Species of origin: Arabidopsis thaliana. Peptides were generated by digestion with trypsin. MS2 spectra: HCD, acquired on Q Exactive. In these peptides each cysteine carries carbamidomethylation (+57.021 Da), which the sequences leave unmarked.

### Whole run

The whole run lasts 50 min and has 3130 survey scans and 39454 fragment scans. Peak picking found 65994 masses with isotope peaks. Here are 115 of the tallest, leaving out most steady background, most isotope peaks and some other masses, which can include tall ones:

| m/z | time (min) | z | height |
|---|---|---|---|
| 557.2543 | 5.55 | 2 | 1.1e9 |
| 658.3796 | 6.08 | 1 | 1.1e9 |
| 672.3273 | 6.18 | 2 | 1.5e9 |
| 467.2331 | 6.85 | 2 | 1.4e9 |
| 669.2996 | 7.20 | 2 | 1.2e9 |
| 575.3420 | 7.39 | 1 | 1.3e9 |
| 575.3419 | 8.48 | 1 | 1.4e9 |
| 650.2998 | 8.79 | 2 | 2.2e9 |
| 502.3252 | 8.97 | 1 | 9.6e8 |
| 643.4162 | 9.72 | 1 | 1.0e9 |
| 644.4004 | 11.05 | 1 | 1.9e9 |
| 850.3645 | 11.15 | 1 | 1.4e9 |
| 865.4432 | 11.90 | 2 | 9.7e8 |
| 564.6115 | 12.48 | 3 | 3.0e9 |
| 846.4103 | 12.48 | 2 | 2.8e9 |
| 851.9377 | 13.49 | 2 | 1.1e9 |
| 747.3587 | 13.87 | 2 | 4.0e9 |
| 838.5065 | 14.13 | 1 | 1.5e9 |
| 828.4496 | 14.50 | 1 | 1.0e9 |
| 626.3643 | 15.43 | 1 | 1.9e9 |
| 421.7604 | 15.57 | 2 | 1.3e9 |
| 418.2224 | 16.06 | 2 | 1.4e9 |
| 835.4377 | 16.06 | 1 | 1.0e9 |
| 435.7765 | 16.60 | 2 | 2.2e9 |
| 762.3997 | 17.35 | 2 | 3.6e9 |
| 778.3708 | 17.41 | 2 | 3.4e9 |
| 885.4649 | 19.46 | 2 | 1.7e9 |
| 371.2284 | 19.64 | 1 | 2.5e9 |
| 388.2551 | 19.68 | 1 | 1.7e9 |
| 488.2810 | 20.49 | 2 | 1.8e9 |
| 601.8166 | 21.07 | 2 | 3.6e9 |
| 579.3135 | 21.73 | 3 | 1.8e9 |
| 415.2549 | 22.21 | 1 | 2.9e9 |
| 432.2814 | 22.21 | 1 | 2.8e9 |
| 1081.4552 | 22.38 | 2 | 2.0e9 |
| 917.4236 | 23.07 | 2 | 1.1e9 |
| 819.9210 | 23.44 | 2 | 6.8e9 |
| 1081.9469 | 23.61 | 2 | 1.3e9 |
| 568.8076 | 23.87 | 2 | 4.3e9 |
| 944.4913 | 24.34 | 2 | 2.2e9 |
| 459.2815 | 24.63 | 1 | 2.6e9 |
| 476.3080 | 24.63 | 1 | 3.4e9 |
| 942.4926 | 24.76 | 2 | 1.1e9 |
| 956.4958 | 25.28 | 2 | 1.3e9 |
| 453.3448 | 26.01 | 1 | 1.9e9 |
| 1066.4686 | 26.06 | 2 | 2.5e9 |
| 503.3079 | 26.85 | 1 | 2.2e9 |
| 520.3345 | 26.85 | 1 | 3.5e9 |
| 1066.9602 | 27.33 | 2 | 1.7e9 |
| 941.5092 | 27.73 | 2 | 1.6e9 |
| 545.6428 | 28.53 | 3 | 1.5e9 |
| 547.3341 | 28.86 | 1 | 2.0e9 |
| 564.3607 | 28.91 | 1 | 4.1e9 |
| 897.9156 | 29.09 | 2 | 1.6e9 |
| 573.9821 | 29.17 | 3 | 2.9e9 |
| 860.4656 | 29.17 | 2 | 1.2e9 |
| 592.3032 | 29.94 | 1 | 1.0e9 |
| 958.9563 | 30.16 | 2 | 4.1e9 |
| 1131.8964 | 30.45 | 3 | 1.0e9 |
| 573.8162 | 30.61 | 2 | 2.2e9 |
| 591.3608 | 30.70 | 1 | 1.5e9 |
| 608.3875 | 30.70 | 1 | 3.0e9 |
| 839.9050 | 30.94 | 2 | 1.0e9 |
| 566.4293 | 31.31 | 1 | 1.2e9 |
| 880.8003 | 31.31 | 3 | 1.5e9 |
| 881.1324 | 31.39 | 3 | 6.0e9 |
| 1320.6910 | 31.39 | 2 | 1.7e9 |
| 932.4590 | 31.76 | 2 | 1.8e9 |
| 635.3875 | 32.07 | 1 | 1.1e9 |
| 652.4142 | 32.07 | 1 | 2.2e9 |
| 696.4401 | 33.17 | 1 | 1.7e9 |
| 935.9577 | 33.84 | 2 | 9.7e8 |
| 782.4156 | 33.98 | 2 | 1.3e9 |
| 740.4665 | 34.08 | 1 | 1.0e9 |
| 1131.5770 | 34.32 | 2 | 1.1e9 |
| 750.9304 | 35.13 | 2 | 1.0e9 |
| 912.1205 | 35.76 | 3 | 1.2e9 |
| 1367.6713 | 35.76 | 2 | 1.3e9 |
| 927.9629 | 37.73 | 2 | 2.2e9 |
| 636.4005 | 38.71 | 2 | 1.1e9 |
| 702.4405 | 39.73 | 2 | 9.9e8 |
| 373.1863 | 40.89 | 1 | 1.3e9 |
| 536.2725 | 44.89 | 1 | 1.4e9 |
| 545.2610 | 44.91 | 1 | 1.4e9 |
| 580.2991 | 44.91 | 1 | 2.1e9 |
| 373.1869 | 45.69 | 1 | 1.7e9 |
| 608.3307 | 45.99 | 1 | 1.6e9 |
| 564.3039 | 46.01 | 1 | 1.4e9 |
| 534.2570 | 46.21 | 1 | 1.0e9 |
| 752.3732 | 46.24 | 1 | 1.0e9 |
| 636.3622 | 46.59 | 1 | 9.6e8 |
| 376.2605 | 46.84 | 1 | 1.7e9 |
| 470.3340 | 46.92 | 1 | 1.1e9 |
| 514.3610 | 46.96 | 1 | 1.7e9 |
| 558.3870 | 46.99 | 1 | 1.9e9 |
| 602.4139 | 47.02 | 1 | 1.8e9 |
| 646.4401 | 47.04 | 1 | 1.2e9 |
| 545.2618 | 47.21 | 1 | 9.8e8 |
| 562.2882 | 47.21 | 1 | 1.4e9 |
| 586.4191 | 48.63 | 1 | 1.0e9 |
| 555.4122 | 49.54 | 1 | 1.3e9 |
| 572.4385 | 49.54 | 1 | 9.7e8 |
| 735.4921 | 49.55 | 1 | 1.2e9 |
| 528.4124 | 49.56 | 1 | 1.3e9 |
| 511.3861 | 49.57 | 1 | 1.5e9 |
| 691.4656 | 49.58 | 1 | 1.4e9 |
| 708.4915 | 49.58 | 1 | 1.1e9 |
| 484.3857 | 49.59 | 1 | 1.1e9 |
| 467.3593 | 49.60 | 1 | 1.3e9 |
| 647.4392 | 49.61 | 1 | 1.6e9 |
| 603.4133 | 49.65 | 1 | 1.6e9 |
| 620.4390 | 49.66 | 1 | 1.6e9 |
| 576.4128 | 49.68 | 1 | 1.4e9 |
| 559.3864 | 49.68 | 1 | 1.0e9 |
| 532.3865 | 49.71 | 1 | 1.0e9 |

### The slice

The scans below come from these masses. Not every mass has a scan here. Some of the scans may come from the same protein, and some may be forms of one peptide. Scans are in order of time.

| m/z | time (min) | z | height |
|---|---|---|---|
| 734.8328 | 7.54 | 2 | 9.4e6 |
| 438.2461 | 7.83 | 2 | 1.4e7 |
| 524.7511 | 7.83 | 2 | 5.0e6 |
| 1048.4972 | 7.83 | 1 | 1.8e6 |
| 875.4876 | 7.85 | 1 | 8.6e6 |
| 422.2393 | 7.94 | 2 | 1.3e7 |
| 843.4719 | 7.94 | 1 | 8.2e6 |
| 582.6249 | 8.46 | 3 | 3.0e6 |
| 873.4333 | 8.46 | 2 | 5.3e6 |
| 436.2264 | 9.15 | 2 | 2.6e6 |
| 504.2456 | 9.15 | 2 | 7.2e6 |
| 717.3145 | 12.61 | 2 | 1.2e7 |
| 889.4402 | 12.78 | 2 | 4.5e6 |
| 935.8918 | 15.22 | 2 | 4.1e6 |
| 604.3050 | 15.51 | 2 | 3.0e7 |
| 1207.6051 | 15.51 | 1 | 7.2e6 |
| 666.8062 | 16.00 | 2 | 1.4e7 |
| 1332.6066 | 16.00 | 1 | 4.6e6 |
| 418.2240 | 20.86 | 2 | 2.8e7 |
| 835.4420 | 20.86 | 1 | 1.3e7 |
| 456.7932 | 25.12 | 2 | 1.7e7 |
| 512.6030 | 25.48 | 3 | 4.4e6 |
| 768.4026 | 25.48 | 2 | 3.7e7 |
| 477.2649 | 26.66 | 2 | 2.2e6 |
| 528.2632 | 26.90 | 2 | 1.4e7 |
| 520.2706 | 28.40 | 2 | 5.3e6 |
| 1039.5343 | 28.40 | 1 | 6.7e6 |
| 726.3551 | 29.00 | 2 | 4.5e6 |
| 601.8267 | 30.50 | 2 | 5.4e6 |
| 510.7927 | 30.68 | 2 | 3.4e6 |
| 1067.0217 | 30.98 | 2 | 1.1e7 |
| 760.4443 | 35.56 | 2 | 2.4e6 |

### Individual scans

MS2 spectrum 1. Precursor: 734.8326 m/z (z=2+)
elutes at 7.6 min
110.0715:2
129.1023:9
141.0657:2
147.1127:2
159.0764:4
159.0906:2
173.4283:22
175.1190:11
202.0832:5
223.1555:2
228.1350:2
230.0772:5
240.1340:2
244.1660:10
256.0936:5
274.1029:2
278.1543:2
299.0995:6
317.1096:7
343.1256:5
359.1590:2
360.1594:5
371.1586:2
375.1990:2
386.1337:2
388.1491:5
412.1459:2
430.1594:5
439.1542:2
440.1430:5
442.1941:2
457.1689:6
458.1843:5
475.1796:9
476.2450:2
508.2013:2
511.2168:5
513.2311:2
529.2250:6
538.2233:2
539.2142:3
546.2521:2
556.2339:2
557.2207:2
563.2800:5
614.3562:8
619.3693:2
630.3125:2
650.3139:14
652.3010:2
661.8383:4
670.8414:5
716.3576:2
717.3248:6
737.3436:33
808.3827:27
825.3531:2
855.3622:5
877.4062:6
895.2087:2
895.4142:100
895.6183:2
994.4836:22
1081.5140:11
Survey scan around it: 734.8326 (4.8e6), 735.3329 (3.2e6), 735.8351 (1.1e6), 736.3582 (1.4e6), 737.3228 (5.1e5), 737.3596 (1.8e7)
Ranked matches: {"ASDNSVSASSSTAER": "99%"}
Source protein: E3 ubiquitin-protein ligase UPL2 (UPL2, Q8H0T4)
Matched peaks:
b2-H2O 141.0657
b2 159.0764
y1 175.1190
int. NS 202.0832
int. DN 230.0772
b3-H2O 256.0936
b3 274.1029
int. SDN-H2O 299.0995
int. SDN 317.1096
y3 375.1990
b4 388.1491
b5-H2O 457.1689
b5 475.1796
y4 476.2450
y5-NH3 546.2521
b6-H2O 556.2339
b6-NH3 557.2207
y5 563.2800
y6 650.3139
y7 737.3436
y8 808.3827
y9-H2O 877.4062
y9 895.4142
y10 994.4836
y11 1081.5140

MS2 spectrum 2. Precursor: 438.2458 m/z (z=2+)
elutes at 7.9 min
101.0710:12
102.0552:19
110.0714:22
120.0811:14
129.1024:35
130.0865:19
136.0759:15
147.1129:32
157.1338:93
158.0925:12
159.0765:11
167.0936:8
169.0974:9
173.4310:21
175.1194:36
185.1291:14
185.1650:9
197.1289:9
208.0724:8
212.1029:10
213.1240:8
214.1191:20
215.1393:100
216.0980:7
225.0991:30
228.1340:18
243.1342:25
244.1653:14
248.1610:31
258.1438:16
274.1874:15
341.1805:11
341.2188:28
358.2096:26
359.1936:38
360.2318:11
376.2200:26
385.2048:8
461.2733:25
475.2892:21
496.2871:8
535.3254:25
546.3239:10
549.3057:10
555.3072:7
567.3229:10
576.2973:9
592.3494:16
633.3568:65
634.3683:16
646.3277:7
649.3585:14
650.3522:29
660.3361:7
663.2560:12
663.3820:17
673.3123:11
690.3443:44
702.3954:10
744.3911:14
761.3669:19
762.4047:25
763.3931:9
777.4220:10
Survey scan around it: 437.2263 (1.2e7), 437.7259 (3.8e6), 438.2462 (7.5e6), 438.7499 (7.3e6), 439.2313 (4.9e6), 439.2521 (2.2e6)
Ranked matches: {"LESAVQTK": "99%"}
Source protein: E3 ubiquitin-protein ligase UPL2 (UPL2, Q8H0T4)
Matched peaks:
imm(Q) 101.0710
imm(E) 102.0552
y1-H2O 129.1024
y1-NH3 130.0865
y1 147.1129
a2 215.1393
b2 243.1342
y2 248.1610
int. SAV 258.1438
y3-H2O 358.2096
y3-NH3 359.1936
y3 376.2200
y4 475.2892
y5 546.3239
y6 633.3568
y7-H2O 744.3911
y7 762.4047
Probable co-eluting peptide: VNAGPPPPK [z=2] - b2 214.1191, y2 244.1653, y3 341.2188, y5 535.3254, y6 592.3494, y7 663.3820, y8 777.4220

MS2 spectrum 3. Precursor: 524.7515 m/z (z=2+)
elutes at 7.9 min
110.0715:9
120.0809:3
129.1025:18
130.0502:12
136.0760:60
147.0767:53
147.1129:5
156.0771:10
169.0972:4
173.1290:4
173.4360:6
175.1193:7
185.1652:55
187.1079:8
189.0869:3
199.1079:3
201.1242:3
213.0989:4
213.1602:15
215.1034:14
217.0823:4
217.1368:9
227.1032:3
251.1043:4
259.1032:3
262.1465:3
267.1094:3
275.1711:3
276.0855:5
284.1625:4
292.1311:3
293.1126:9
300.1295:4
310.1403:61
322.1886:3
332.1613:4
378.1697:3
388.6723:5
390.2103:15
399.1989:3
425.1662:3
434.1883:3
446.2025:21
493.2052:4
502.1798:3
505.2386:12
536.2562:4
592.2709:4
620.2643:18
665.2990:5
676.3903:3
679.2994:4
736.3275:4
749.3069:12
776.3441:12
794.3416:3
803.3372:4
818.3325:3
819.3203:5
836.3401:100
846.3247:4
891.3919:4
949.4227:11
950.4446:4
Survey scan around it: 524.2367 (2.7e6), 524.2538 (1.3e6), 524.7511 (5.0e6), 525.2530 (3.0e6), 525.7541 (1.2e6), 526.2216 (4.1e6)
Ranked matches: {"VLSEDDNTR": "99%"}
Source protein: E3 ubiquitin-protein ligase UPL2 (UPL2, Q8H0T4) (or a close relative)
Matched peaks:
y1 175.1193
a2 185.1652
b2 213.1602
y3 390.2103
y4 505.2386
y5 620.2643
y6 749.3069
y7-H2O 818.3325
y7-NH3 819.3203
y7 836.3401
y8 949.4227

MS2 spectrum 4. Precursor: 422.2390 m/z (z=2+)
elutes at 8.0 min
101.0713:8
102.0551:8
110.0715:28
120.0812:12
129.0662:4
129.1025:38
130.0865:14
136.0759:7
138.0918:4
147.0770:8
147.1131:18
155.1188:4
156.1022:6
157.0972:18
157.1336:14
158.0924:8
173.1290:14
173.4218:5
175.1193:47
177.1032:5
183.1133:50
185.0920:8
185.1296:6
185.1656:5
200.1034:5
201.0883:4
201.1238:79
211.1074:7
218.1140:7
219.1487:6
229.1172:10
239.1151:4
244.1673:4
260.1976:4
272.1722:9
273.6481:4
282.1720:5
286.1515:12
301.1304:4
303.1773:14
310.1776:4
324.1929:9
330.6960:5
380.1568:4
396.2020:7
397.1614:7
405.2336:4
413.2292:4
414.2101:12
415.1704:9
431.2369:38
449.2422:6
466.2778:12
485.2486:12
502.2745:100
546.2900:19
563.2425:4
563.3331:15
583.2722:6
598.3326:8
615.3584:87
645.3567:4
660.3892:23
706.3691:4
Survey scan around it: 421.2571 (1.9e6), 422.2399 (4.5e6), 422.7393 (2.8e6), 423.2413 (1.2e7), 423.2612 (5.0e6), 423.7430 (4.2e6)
Ranked matches: {"EVLAQQR": "90%"}
Source protein: E3 ubiquitin-protein ligase UPL2 (UPL2, Q8H0T4) (or a close relative)
Matched peaks:
imm(Q) 101.0713
a1 102.0551
int. LA-CO 157.1336
y1-NH3 158.0924
y1 175.1193
int. LA 185.1296
int. AQ 200.1034
a2 201.1238
b2-H2O 211.1074
b2 229.1172
y2-NH3 286.1515
y2 303.1773
b3-H2O 324.1929
prec-H2O++ 413.2292
y3-NH3 414.2101
y3 431.2369
y4-NH3 485.2486
y4 502.2745
y5-NH3 598.3326
y5 615.3584

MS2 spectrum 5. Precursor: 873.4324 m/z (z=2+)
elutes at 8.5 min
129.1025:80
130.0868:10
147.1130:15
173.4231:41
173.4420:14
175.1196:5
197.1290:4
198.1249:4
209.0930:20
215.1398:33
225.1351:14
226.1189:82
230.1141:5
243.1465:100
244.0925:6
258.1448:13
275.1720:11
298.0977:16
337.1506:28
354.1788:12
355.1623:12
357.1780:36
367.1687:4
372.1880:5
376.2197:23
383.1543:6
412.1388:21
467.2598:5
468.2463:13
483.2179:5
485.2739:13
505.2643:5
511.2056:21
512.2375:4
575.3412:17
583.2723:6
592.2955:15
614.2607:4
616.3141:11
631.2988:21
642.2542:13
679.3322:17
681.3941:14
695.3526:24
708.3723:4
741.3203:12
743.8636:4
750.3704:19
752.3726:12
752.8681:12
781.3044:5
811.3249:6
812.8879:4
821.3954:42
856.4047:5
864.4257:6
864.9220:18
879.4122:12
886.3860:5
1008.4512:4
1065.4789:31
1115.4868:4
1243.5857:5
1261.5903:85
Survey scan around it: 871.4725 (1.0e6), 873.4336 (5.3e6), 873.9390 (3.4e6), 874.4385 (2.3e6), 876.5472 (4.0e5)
Ranked matches: {"LENKPVGEEASSETQK": "99%"}
Source protein: E3 ubiquitin-protein ligase UPL2 (UPL2, Q8H0T4)
Matched peaks:
y1-H2O 129.1025
y1-NH3 130.0868
y1 147.1130
int. PV 197.1290
a2 215.1398
int. TQ 230.1141
int. NK 243.1465
int. EN 244.0925
y2-NH3 258.1448
y2 275.1720
int. ENK-H2O 354.1788
b3 357.1780
int. ENK 372.1880
y3 376.2197
b4-H2O 467.2598
b4-NH3 468.2463
b4 485.2739
y4 505.2643
int. PVGEE 512.2375
int. PVGEEA 583.2723
y5 592.2955
y12++ 631.2988
y6 679.3322
b6 681.3941
y13++ 695.3526
y14-NH3++ 743.8636
y7 750.3704
y14++ 752.3726
y14++ iso1 752.8681
prec-H2O++ 864.4257
prec-NH3++ 864.9220
y8 879.4122
y9 1008.4512
y10 1065.4789
y12-H2O 1243.5857
y12 1261.5903

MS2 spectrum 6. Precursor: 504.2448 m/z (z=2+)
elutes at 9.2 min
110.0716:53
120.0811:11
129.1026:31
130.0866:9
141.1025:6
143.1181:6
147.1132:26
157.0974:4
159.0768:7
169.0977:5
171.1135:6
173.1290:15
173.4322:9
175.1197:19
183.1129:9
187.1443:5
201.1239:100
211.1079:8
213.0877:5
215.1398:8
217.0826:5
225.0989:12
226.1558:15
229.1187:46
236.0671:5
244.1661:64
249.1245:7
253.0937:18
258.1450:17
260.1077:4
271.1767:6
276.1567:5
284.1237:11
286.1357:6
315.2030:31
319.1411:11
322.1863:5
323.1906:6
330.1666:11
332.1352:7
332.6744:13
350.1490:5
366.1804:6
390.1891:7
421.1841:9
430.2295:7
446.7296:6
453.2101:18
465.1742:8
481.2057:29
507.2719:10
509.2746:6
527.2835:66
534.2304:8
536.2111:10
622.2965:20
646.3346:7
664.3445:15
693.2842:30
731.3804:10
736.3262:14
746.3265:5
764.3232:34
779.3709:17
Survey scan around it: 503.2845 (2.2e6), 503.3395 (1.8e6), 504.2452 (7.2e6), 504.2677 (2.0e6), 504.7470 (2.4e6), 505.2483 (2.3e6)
Ranked matches: {"DLDHPDAPK": "99%"}
Source protein: E3 ubiquitin-protein ligase UPL2 (UPL2, Q8H0T4) (or a close relative)
Matched peaks:
imm(H) 110.0716
y1-H2O 129.1026
y1-NH3 130.0866
int. AP-CO 141.1025
y1 147.1132
int. AP 169.0977
a2 201.1239
b2-H2O 211.1079
int. PD 213.0877
int. DH-CO 225.0989
y2-H2O 226.1558
b2 229.1187
y2 244.1661
int. DH 253.0937
int. PDA 284.1237
y3 315.2030
y6++ 332.6744
int. DHP 350.1490
int. LDH 366.1804
y7++ 390.1891
int. HPDA 421.1841
y4 430.2295
y8++ 446.7296
a4 453.2101
int. DHPD 465.1742
b4 481.2057
y5-H2O 509.2746
y5 527.2835
y6-H2O 646.3346
y6 664.3445
b6 693.2842
a7 736.3262
b7 764.3232
y7 779.3709

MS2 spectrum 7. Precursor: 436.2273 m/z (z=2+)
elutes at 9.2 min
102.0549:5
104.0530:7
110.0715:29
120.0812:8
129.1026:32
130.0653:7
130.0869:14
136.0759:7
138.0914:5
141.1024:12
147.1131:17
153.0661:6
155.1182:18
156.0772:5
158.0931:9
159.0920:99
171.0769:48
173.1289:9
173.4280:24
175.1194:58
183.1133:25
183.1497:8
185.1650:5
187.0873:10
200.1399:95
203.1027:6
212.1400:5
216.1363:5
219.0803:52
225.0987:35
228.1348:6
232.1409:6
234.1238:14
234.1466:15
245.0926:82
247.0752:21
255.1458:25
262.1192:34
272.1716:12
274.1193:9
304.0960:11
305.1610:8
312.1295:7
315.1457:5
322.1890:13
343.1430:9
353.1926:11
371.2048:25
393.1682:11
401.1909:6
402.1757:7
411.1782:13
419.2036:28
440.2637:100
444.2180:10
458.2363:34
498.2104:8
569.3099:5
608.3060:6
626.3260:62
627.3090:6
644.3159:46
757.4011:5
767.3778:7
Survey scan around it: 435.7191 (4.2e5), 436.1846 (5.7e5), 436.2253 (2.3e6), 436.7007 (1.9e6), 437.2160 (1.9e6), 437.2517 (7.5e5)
Ranked matches: {"NIWSHSK": "50%", "NLWSHSK": "50%"}
Source protein: E3 ubiquitin-protein ligase UPL2 (UPL2, Q8H0T4) (or a close relative)
Matched peaks under the best match:
imm(H) 110.0715
y1-H2O 129.1026
y1-NH3 130.0869
y1 147.1131
imm(W) 159.0920
a2 200.1399
y2-H2O 216.1363
b2 228.1348
y2 234.1466
int. SHS 312.1295
y3-H2O 353.1926
y3 371.2048
int. WSH-H2O 393.1682
int. WSH 411.1782
y4 458.2363
int. WSHS 498.2104
y5 644.3159
y6 757.4011

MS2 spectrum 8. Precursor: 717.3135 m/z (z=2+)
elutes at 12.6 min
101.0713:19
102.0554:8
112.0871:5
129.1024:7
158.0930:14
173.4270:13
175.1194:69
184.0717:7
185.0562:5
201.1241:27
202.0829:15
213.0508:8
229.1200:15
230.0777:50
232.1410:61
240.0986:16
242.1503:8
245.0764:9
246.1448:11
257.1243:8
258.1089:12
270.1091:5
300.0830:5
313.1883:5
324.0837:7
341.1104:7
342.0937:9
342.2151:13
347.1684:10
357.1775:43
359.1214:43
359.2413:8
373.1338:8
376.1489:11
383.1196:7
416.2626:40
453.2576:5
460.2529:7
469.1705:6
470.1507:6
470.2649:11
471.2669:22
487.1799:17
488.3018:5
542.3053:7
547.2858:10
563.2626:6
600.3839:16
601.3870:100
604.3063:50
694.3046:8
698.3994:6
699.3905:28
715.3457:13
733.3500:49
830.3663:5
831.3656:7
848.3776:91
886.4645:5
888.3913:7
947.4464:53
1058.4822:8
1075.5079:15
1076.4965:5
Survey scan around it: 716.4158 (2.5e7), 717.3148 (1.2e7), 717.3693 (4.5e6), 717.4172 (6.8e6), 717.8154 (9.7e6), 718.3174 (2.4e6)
Ranked matches: {"NDEQVDEGSLDGR": "99%"}
Source protein: E3 ubiquitin-protein ligase UPL2 (UPL2, Q8H0T4)
Matched peaks:
imm(Q) 101.0713
imm(E) 102.0554
imm(R-NH3) 112.0871
y1-NH3 158.0930
y1 175.1194
int. SL 201.1241
a2 202.0829
b2-NH3 213.0508
int. LD 229.1200
b2 230.0777
y2 232.1410
int. EQ-H2O 240.0986
int. DE 245.0764
int. EQ 258.1089
b3-H2O 341.1104
b3-NH3 342.0937
y3 347.1684
int. EQV 357.1775
b3 359.1214
int. DEQ 373.1338
y4 460.2529
b4-H2O 469.1705
b4-NH3 470.1507
b4 487.1799
y5 547.2858
y6 604.3063
y7-H2O 715.3457
y7 733.3500
y8-H2O 830.3663
y8 848.3776
y9 947.4464
y10-NH3 1058.4822
y10 1075.5079

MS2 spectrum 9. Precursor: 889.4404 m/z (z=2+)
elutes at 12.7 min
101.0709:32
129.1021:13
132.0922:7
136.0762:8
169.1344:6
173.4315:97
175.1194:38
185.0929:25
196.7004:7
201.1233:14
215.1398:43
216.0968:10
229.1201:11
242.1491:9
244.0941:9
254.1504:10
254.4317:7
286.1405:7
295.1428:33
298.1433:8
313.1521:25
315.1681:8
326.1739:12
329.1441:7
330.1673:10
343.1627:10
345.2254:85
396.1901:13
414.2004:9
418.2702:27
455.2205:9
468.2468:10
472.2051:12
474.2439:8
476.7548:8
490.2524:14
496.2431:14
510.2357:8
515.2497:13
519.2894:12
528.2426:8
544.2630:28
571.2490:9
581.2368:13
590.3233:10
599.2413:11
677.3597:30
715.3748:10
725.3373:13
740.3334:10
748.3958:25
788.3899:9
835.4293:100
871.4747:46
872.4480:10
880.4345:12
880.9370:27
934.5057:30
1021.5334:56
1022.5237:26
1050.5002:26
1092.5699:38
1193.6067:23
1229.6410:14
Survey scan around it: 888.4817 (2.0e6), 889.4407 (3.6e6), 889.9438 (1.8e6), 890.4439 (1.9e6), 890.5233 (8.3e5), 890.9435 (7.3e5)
Ranked matches: {"PSQTGNTASVSASAGSISR": "98%"}
Source protein: E3 ubiquitin-protein ligase UPL2 (UPL2, Q8H0T4) (or a close relative)
Matched peaks:
imm(Q) 101.0709
y1 175.1194
b2 185.0929
int. SI 201.1233
int. SQ 216.0968
b3-H2O 295.1428
b3 313.1521
b4-H2O 396.1901
b4 414.2004
y5 519.2894
y6 590.3233
y7 677.3597
y8 748.3958
y17-H2O++ 788.3899
y9 835.4293
prec-H2O++ 880.4345
prec-NH3++ 880.9370
y10 934.5057
y11 1021.5334
y12 1092.5699
y13 1193.6067

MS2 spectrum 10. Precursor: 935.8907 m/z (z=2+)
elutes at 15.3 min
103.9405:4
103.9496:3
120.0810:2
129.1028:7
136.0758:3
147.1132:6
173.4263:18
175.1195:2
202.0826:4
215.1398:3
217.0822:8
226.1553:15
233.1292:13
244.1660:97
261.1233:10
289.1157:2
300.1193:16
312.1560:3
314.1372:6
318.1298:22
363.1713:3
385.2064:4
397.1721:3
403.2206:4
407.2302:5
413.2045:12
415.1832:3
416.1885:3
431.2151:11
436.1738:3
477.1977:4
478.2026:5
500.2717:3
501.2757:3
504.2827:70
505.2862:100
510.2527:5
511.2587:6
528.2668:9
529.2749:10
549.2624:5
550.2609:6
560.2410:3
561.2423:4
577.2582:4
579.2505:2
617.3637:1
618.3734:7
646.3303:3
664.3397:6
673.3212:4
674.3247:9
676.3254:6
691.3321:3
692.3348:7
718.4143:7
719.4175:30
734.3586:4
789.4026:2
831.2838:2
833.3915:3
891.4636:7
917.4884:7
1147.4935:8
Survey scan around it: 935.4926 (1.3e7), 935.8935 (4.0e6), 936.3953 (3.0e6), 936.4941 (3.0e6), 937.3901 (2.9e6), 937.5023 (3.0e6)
Ranked matches: {"NSSSSNFPGCGCSPDVAK": "90%"}
Source protein: E3 ubiquitin-protein ligase UPL2 (UPL2, Q8H0T4)
Matched peaks:
imm(F) 120.0810
y1-H2O 129.1028
y1 147.1132
b2 202.0826
a3 261.1233
b3 289.1157
y8 833.3915
y11 1147.4935

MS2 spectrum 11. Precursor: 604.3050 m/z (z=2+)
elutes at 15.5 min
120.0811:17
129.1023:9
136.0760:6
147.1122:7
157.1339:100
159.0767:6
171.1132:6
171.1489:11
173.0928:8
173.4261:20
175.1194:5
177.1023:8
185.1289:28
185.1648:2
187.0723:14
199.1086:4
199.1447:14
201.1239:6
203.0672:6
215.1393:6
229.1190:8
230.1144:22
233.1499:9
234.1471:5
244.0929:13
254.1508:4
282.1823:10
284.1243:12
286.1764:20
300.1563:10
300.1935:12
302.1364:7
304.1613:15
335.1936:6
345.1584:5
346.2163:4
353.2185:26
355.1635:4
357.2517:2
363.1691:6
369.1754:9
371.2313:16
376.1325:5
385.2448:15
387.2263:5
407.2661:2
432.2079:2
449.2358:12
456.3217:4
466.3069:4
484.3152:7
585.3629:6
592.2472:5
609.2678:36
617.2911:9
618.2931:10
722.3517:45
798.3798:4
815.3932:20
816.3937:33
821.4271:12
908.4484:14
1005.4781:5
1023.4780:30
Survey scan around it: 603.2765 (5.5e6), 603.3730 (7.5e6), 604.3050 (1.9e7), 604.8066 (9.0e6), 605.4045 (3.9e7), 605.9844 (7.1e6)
Ranked matches: {"AIDSVICNTSK": "99%"}
Source protein: E3 ubiquitin-protein ligase UPL2 (UPL2, Q8H0T4)
Matched peaks:
y1-H2O 129.1023
y1 147.1122
a2 157.1339
b2 185.1289
int. ID-CO 201.1239
int. DS 203.0672
int. ID 229.1190
y2 234.1471
int. SVI-H2O 282.1823
int. DSV-H2O 284.1243
b3 300.1563
int. SVI 300.1935
int. DSV 302.1364
y3 335.1936
b4-H2O 369.1754
int. CNT 376.1325
y4-NH3 432.2079
y4 449.2358
y5-NH3 592.2472
y5 609.2678
y6 722.3517
y7 821.4271
y8 908.4484
y9-H2O 1005.4781
y9 1023.4780

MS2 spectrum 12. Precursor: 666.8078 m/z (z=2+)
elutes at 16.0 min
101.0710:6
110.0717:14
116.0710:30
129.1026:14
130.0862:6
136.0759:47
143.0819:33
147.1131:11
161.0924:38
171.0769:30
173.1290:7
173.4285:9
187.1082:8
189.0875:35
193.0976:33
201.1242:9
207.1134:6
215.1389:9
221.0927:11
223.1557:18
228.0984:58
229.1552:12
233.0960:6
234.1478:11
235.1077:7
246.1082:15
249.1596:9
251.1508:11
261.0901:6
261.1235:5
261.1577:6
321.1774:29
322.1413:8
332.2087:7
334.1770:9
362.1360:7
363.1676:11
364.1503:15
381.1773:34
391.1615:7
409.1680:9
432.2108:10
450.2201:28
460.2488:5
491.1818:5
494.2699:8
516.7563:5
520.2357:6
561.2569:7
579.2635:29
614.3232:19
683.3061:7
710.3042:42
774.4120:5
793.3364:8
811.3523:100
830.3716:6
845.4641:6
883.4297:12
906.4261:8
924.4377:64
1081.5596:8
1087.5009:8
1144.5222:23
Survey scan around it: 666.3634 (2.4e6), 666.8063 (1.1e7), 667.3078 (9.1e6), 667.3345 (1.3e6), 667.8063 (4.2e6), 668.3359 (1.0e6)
Ranked matches: {"STGYLTMEESSK": "99%"}
Source protein: E3 ubiquitin-protein ligase UPL2 (UPL2, Q8H0T4)
Matched peaks:
y1-H2O 129.1026
y1-NH3 130.0862
imm(Y) 136.0759
y1 147.1131
a2 161.0924
b2-H2O 171.0769
b2 189.0875
int. GY-CO 193.0976
int. LT 215.1389
int. GY 221.0927
b3-H2O 228.0984
int. TM 233.0960
y2 234.1478
b3 246.1082
int. ME 261.0901
y3 321.1774
int. TGY 322.1413
int. GYL 334.1770
int. TME 362.1360
a4 381.1773
b4-H2O 391.1615
b4 409.1680
y4-H2O 432.2108
y4 450.2201
int. TMEE 491.1818
y5-H2O 561.2569
y5 579.2635
y6 710.3042
y7-H2O 793.3364
y7 811.3523
y8-H2O 906.4261
y8 924.4377
y9 1087.5009
y10 1144.5222

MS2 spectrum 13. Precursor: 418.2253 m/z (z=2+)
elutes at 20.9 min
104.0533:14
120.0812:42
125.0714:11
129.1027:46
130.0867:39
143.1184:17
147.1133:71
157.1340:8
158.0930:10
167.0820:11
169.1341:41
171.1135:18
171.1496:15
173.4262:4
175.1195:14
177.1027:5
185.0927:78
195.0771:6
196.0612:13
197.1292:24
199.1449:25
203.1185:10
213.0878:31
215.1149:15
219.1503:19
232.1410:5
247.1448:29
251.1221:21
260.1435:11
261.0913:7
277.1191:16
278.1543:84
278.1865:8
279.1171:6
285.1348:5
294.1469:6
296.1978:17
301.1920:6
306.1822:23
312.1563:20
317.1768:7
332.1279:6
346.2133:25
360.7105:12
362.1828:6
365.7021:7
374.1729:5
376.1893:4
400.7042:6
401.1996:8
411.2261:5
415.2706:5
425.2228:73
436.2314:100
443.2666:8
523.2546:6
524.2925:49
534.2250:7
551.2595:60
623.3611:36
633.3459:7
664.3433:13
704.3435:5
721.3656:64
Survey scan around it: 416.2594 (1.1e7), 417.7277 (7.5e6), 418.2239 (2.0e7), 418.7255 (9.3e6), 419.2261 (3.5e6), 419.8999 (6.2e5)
Ranked matches: {"DPVVFMK": "99%"}
Source protein: E3 ubiquitin-protein ligase UPL2 (UPL2, Q8H0T4) (or a close relative)
Matched peaks:
imm(M) 104.0533
imm(F) 120.0812
y1-H2O 129.1027
y1-NH3 130.0867
y1 147.1133
int. PV-CO 169.1341
int. VV-CO 171.1496
a2 185.0927
b2-H2O 195.0771
int. PV 197.1292
int. VV 199.1449
b2 213.0878
int. VF-CO 219.1503
int. VF 247.1448
int. FM-CO 251.1221
y2-H2O 260.1435
y2 278.1543
int. FM 279.1171
b3-H2O 294.1469
int. PVV 296.1978
b3 312.1563
int. VVF 346.2133
y6++ 360.7105
b4 411.2261
y3 425.2228
int. PVVF 443.2666
y4 524.2925
y5 623.3611

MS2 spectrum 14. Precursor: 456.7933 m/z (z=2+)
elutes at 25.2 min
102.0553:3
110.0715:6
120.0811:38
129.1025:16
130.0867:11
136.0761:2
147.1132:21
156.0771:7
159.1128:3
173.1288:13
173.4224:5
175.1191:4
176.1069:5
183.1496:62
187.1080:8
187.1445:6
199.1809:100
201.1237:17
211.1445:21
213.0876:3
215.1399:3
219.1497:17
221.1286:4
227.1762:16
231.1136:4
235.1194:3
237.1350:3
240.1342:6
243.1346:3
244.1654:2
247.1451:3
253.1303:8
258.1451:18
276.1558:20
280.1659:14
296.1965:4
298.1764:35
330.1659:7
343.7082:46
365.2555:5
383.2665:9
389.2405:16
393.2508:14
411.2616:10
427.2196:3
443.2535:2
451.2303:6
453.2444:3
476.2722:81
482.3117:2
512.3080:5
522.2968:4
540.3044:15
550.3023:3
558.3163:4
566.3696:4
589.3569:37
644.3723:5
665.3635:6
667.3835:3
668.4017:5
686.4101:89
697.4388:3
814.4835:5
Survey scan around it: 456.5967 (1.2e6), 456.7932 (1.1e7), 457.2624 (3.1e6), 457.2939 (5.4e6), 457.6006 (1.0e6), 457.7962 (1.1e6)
Ranked matches: {"LLPISLEK": "99%"}
Source protein: E3 ubiquitin-protein ligase UPL2 (UPL2, Q8H0T4) (or a close relative)
Matched peaks:
imm(E) 102.0553
y1-H2O 129.1025
y1-NH3 130.0867
y1 147.1132
int. IS-CO 173.1288
int. LP-CO 183.1496
a2 199.1809
int. IS 201.1237
int. LP 211.1445
int. LE-CO 215.1399
b2 227.1762
int. LE 243.1346
y2-H2O 258.1451
y2 276.1558
int. PIS-H2O 280.1659
int. PIS 298.1764
int. SLE 330.1659
y6++ 343.7082
y3 389.2405
int. LPIS 411.2616
int. ISLE 443.2535
y4 476.2722
int. PISLE 540.3044
y5 589.3569
y6-H2O 668.4017
y6 686.4101

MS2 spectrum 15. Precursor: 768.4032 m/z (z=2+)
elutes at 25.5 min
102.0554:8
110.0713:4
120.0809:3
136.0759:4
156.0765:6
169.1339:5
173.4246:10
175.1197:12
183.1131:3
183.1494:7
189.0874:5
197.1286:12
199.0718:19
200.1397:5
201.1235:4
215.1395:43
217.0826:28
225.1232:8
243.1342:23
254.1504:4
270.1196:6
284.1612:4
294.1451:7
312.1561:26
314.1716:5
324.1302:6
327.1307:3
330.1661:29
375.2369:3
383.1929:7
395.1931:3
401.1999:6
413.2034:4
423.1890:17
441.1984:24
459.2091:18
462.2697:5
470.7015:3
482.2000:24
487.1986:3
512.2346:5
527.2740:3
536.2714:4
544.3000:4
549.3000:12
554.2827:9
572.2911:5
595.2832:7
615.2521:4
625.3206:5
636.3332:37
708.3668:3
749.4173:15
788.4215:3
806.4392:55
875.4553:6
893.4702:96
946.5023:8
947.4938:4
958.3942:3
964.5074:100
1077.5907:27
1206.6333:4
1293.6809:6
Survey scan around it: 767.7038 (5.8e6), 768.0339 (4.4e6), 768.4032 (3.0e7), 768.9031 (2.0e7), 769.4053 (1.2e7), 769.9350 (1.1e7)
Ranked matches: {"ELSELASGLSSSTVR": "99%"}
Source protein: E3 ubiquitin-protein ligase UPL2 (UPL2, Q8H0T4)
Matched peaks:
a1 102.0554
y1 175.1197
int. LS-H2O 183.1131
int. ST 189.0874
int. SE-H2O 199.0718
int. LS 201.1235
a2 215.1395
int. SE 217.0826
b2-H2O 225.1232
b2 243.1342
b3-H2O 312.1561
int. ELA 314.1716
b3 330.1661
y3 375.2369
b4-H2O 441.1984
b4 459.2091
y4 462.2697
a5 544.3000
y5 549.3000
b5-H2O 554.2827
b5 572.2911
b6-H2O 625.3206
y6 636.3332
y7 749.4173
y8-H2O 788.4215
y8 806.4392
y9-H2O 875.4553
y9 893.4702
y10-H2O 946.5023
y10 964.5074
y11 1077.5907
y12 1206.6333

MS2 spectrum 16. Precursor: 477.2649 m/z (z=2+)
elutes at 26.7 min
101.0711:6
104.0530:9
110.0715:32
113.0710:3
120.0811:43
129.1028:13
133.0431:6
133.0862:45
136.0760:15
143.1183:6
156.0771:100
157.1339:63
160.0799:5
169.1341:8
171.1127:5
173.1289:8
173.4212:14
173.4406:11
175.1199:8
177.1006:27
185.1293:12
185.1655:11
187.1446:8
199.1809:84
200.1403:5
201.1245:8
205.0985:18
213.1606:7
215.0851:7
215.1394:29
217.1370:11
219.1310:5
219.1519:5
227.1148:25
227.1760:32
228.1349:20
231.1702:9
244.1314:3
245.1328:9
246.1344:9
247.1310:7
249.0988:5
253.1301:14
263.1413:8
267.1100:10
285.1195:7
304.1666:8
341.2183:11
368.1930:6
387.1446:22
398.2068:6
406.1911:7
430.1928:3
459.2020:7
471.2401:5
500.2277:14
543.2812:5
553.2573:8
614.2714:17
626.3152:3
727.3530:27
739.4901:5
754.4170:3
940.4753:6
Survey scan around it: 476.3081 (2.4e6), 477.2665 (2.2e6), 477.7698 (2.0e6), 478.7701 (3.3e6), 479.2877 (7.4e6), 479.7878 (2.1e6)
Ranked matches: {"LLLNLCAH": "99%"}
Source protein: E3 ubiquitin-protein ligase UPL2 (UPL2, Q8H0T4) (or a close relative)
Matched peaks:
imm(H) 110.0715
imm(C(cam)) 133.0431
y1 156.0771
a2 199.1809
y2 227.1148
b2 227.1760
int. LLN 341.2183
y3 387.1446
int. NLCA 459.2020
y4 500.2277
y5 614.2714
y6 727.3530

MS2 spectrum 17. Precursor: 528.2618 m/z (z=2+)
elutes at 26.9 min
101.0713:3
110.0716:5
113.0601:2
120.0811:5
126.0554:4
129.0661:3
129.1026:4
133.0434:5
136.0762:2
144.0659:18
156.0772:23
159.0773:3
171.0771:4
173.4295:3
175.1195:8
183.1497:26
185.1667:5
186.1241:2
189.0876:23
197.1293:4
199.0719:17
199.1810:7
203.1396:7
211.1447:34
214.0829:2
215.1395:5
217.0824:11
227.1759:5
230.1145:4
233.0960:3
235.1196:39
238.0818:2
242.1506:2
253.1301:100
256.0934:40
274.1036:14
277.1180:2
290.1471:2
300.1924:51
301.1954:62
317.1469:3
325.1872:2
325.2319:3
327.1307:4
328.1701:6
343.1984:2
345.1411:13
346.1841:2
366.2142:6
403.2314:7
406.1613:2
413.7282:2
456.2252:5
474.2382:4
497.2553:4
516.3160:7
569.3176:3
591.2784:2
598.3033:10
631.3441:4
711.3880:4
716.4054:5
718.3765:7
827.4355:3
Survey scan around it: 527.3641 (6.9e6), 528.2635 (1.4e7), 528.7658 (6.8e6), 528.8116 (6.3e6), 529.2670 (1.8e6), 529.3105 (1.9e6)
Ranked matches: {"DTGALTMIPH": "90%"}
Source protein: E3 ubiquitin-protein ligase UPL2 (UPL2, Q8H0T4) (or a close relative)
Matched peaks:
int. GA-CO 101.0713
imm(H) 110.0716
int. GA 129.0661
y1 156.0772
int. TG 159.0773
int. IP-CO 183.1497
a2 189.0876
int. LT-H2O 197.1293
b2-H2O 199.0719
int. IP 211.1447
int. LT 215.1395
b2 217.0824
int. TGA 230.1145
int. TM 233.0960
y2-H2O 235.1196
int. GAL 242.1506
y2 253.1301
b3-H2O 256.0934
b3 274.1036
a4 317.1469
b4-H2O 327.1307
int. TGAL 343.1984
b4 345.1411
y3 366.2142
y4 497.2553
y5 598.3033
y6 711.3880

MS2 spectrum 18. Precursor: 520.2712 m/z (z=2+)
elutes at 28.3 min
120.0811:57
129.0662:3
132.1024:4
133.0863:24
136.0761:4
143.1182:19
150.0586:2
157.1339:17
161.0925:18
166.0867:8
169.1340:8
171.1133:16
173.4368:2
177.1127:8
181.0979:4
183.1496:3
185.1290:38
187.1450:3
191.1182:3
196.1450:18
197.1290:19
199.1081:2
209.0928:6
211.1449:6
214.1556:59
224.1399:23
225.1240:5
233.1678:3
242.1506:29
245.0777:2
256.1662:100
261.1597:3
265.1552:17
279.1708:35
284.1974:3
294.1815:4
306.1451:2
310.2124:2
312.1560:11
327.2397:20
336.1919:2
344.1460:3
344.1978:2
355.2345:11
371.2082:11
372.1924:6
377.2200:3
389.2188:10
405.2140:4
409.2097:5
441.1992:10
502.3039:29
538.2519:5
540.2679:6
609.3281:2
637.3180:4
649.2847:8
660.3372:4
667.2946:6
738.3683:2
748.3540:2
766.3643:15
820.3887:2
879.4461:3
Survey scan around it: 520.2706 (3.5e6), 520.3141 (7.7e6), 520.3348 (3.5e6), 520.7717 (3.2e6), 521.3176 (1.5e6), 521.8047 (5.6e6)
Ranked matches: {"EPPVDEVIAA": "85%"}
Source protein: E3 ubiquitin-protein ligase UPL2 (UPL2, Q8H0T4) (or a close relative)
Matched peaks:
y2 161.0925
a2 199.1081
b2-H2O 209.0928
y3-H2O 256.1662
b3-H2O 306.1451
y4-H2O 355.2345
b4-H2O 405.2140
b5 538.2519
b6-H2O 649.2847
b6 667.2946
a7 738.3683
b7-H2O 748.3540
b7 766.3643
b8 879.4461

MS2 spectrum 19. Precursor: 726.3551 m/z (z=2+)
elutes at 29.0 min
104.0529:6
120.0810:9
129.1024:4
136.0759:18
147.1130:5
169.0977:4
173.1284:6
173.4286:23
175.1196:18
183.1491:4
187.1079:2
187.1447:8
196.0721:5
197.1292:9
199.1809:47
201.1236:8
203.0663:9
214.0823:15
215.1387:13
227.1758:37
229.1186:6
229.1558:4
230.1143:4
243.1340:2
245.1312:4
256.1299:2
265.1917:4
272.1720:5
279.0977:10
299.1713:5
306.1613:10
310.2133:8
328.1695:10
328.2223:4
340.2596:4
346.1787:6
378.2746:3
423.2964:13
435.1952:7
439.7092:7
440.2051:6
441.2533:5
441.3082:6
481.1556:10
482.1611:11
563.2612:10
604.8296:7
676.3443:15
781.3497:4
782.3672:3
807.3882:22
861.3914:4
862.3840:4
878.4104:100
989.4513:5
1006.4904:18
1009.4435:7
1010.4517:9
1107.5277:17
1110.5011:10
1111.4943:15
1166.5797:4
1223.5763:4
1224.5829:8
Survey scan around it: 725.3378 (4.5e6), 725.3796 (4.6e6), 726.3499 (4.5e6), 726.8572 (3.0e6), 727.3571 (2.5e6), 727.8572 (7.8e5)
Ranked matches: {"GSSLTQAMLQEMR": "99%"}
Source protein: E3 ubiquitin-protein ligase UPL2 (UPL2, Q8H0T4)
Matched peaks:
imm(M) 104.0529
y1 175.1196
b3-H2O 214.0823
y2 306.1613
y3 435.1952
y7++ 439.7092
y4 563.2612
y5 676.3443
y6 807.3882
y7-NH3 861.3914
y7 878.4104
y8-NH3 989.4513
y8 1006.4904
y9 1107.5277

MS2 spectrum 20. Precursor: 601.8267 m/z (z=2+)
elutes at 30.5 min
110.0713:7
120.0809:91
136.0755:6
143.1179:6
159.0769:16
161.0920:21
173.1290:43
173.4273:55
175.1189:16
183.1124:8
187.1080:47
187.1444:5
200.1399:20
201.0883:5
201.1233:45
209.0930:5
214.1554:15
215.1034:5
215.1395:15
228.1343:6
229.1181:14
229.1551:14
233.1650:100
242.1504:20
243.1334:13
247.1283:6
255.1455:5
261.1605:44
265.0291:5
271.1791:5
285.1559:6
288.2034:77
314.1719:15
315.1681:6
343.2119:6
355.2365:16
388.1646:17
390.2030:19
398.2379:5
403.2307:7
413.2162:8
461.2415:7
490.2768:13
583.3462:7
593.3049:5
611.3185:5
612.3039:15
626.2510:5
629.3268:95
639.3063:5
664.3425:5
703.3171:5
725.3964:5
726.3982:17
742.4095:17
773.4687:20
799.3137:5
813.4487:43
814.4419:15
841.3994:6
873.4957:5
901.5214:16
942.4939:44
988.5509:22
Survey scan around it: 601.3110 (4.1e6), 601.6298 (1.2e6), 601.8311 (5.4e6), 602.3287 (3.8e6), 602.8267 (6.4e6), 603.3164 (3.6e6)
Ranked matches: {"FLEALPEDLR": "99%"}
Source protein: E3 ubiquitin-protein ligase UPL2 (UPL2, Q8H0T4) (or a close relative)
Matched peaks:
imm(F) 120.0809
y1 175.1189
int. EA 201.0883
int. DL-CO 201.1233
int. LE-CO 215.1395
int. DL 229.1181
a2 233.1650
int. LE 243.1334
b2 261.1605
y2-NH3 271.1791
y2 288.2034
int. LEA 314.1719
y5++ 315.1681
b3 390.2030
y3 403.2307
b4 461.2415
y5-H2O 611.3185
y5-NH3 612.3039
y5 629.3268
y6 742.4095
y7 813.4487
y8 942.4939

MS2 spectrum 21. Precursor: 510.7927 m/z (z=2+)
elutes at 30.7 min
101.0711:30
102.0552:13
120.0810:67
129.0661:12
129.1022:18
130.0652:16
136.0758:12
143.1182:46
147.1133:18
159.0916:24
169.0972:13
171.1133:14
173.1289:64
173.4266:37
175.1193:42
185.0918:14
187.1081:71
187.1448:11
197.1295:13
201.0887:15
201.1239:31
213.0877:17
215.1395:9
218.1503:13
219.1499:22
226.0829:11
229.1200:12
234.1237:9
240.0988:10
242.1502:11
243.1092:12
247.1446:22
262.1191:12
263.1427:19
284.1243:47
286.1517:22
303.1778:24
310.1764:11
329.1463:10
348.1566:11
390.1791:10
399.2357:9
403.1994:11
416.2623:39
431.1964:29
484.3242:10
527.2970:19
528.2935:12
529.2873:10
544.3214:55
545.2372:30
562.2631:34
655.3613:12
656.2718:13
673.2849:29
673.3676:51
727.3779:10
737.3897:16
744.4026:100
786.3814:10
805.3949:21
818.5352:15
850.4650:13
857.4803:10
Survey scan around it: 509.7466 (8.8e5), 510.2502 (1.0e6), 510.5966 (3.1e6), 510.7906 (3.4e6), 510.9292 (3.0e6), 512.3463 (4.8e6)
Ranked matches: {"GILTDFNLK": "35%"}
Source protein: E3 ubiquitin-protein ligase UPL2 (UPL2, Q8H0T4) (or a close relative), if the peptide is right
Matched peaks:
imm(F) 120.0810
y1-H2O 129.1022
a2 143.1182
y1 147.1133
b2 171.1133
y6 737.3897
y7 850.4650

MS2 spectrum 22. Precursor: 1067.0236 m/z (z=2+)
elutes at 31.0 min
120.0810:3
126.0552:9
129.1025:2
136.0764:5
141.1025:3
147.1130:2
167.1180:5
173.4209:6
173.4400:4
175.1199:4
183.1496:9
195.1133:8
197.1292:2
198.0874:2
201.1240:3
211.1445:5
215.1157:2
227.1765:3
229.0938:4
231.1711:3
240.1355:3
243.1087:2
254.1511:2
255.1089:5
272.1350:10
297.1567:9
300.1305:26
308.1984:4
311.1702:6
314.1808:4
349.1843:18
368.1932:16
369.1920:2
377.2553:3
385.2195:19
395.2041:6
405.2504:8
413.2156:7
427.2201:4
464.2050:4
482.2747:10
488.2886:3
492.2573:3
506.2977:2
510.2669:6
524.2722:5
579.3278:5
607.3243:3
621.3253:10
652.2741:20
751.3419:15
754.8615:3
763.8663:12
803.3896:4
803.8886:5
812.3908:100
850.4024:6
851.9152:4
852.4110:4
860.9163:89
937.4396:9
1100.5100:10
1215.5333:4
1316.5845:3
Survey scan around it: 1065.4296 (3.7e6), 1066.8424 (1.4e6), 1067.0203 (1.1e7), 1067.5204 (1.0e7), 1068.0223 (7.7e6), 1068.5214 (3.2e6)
Ranked matches: {"LGGGGAPPPLTDYSVVGMDSSR": "99%"}
Source protein: E3 ubiquitin-protein ligase UPL2 (UPL2, Q8H0T4)
Matched peaks:
imm(Y) 136.0764
int. PP-CO 167.1180
y1 175.1199
int. PL-CO 183.1496
int. PP 195.1133
int. PL 211.1445
int. GGGG 229.0938
int. GGGA 243.1087
int. PPL 308.1984
y3 349.1843
a6 385.2195
b6-H2O 395.2041
int. PPPL 405.2504
b6 413.2156
int. PLTD 427.2201
a7 482.2747
b7-H2O 492.2573
int. PPPLT 506.2977
b7 510.2669
int. PPLTD 524.2722
a8 579.3278
b8 607.3243
int. PPPLTD 621.3253
y6 652.2741
y7 751.3419
y14-H2O++ 754.8615
y14++ 763.8663
y15-H2O++ 803.3896
y15-H2O++ iso1 803.8886
y15++ 812.3908
y8 850.4024
y16-H2O++ 851.9152
y16-NH3++ 852.4110
y16++ 860.9163
y9 937.4396
y10 1100.5100
y11 1215.5333
y12 1316.5845

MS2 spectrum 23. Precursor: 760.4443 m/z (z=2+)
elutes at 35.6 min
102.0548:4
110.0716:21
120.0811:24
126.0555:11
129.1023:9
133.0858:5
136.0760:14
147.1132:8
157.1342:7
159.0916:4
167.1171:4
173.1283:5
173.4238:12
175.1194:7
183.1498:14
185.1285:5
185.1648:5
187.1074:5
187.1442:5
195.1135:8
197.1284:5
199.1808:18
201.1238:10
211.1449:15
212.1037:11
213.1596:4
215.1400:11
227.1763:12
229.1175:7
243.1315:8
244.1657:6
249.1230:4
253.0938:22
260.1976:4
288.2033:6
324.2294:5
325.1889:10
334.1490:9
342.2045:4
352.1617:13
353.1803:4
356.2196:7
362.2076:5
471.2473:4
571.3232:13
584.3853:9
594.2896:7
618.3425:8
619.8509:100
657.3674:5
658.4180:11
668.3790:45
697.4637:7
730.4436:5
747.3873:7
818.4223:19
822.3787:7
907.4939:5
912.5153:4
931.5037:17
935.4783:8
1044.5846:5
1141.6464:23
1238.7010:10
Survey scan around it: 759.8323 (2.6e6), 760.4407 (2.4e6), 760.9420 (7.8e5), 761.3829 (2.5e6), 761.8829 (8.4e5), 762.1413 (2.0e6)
Ranked matches: {"ALPPPLLAEAQMLR": "90%"}
Source protein: E3 ubiquitin-protein ligase UPL2 (UPL2, Q8H0T4)
Matched peaks:
imm(E) 102.0548
a2 157.1342
b2-H2O 167.1171
y1 175.1194
b2 185.1285
y2 288.2033
int. PLL 324.2294
y10++ 571.3232
y5 618.3425
y11++ 619.8509
y12++ 668.3790
y6 747.3873
y7 818.4223
y8 931.5037
y9 1044.5846
y10 1141.6464
y11 1238.7010

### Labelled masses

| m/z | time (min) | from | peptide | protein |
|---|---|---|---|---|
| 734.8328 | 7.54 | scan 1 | ASDNSVSASSSTAER | UPL2 |
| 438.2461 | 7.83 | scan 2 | LESAVQTK | UPL2 |
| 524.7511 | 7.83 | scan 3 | VLSEDDNTR | UPL2 (or a close relative) |
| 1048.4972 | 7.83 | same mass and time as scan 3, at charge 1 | VLSEDDNTR | UPL2 (or a close relative) |
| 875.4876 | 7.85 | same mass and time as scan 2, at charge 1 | LESAVQTK | UPL2 |
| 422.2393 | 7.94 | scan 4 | EVLAQQR | UPL2 (or a close relative) |
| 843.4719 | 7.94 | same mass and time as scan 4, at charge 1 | EVLAQQR | UPL2 (or a close relative) |
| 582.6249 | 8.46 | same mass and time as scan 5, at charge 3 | LENKPVGEEASSETQK | UPL2 |
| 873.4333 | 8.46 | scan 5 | LENKPVGEEASSETQK | UPL2 |
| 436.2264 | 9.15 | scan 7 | NIWSHSK (I or L uncertain) | UPL2 (or a close relative) |
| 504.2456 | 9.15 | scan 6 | DLDHPDAPK | UPL2 (or a close relative) |
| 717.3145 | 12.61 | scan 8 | NDEQVDEGSLDGR | UPL2 |
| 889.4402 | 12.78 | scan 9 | PSQTGNTASVSASAGSISR | UPL2 (or a close relative) |
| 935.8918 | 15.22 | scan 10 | NSSSSNFPGCGCSPDVAK | UPL2 |
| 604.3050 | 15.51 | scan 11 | AIDSVICNTSK | UPL2 |
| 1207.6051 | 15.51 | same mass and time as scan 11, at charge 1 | AIDSVICNTSK | UPL2 |
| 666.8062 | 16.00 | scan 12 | STGYLTMEESSK | UPL2 |
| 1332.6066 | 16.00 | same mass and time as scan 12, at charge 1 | STGYLTMEESSK | UPL2 |
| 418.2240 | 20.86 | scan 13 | DPVVFMK | UPL2 (or a close relative) |
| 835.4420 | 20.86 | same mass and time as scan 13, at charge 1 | DPVVFMK | UPL2 (or a close relative) |
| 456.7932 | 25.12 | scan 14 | LLPISLEK | UPL2 (or a close relative) |
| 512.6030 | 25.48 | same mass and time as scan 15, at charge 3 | ELSELASGLSSSTVR | UPL2 |
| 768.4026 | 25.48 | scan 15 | ELSELASGLSSSTVR | UPL2 |
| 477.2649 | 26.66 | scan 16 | LLLNLCAH | UPL2 (or a close relative) |
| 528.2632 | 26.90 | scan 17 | DTGALTMIPH | UPL2 (or a close relative) |
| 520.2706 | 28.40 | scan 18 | EPPVDEVIAA | UPL2 (or a close relative) |
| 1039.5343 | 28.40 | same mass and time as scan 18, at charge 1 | EPPVDEVIAA | UPL2 (or a close relative) |
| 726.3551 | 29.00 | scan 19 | GSSLTQAMLQEMR | UPL2 |
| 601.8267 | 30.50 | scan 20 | FLEALPEDLR | UPL2 (or a close relative) |
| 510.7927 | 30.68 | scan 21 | GILTDFNLK (only a guess) | UPL2 (or a close relative), if the peptide is right |
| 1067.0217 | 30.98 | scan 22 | LGGGGAPPPLTDYSVVGMDSSR | UPL2 |
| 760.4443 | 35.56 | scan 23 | ALPPPLLAEAQMLR | UPL2 |

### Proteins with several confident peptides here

- Scans 1, 2, 3, 4, 5, 6, 7, 8, 9, 10, 11, 12, 13, 14, 15, 16, 17, 18, 19, 20, 22 and 23: 22 peptides of E3 ubiquitin-protein ligase UPL2 (UPL2, Q8H0T4). These scans cover residues 355-365, 817-824, 892-906, 1146-1152, 1358-1367, 1419-1428, 1433-1441, 1543-1554, 1668-1674, 1858-1865, 1941-1958, 1977-1985, 2070-2082, 2298-2316, 2350-2371, 2574-2586, 2597-2606, 2646-2652, 2695-2708, 2799-2806, 2967-2982 and 3052-3066 of its 3658 residues. 11 of the peptides could also come from a close relative. Scan 21 may belong here too.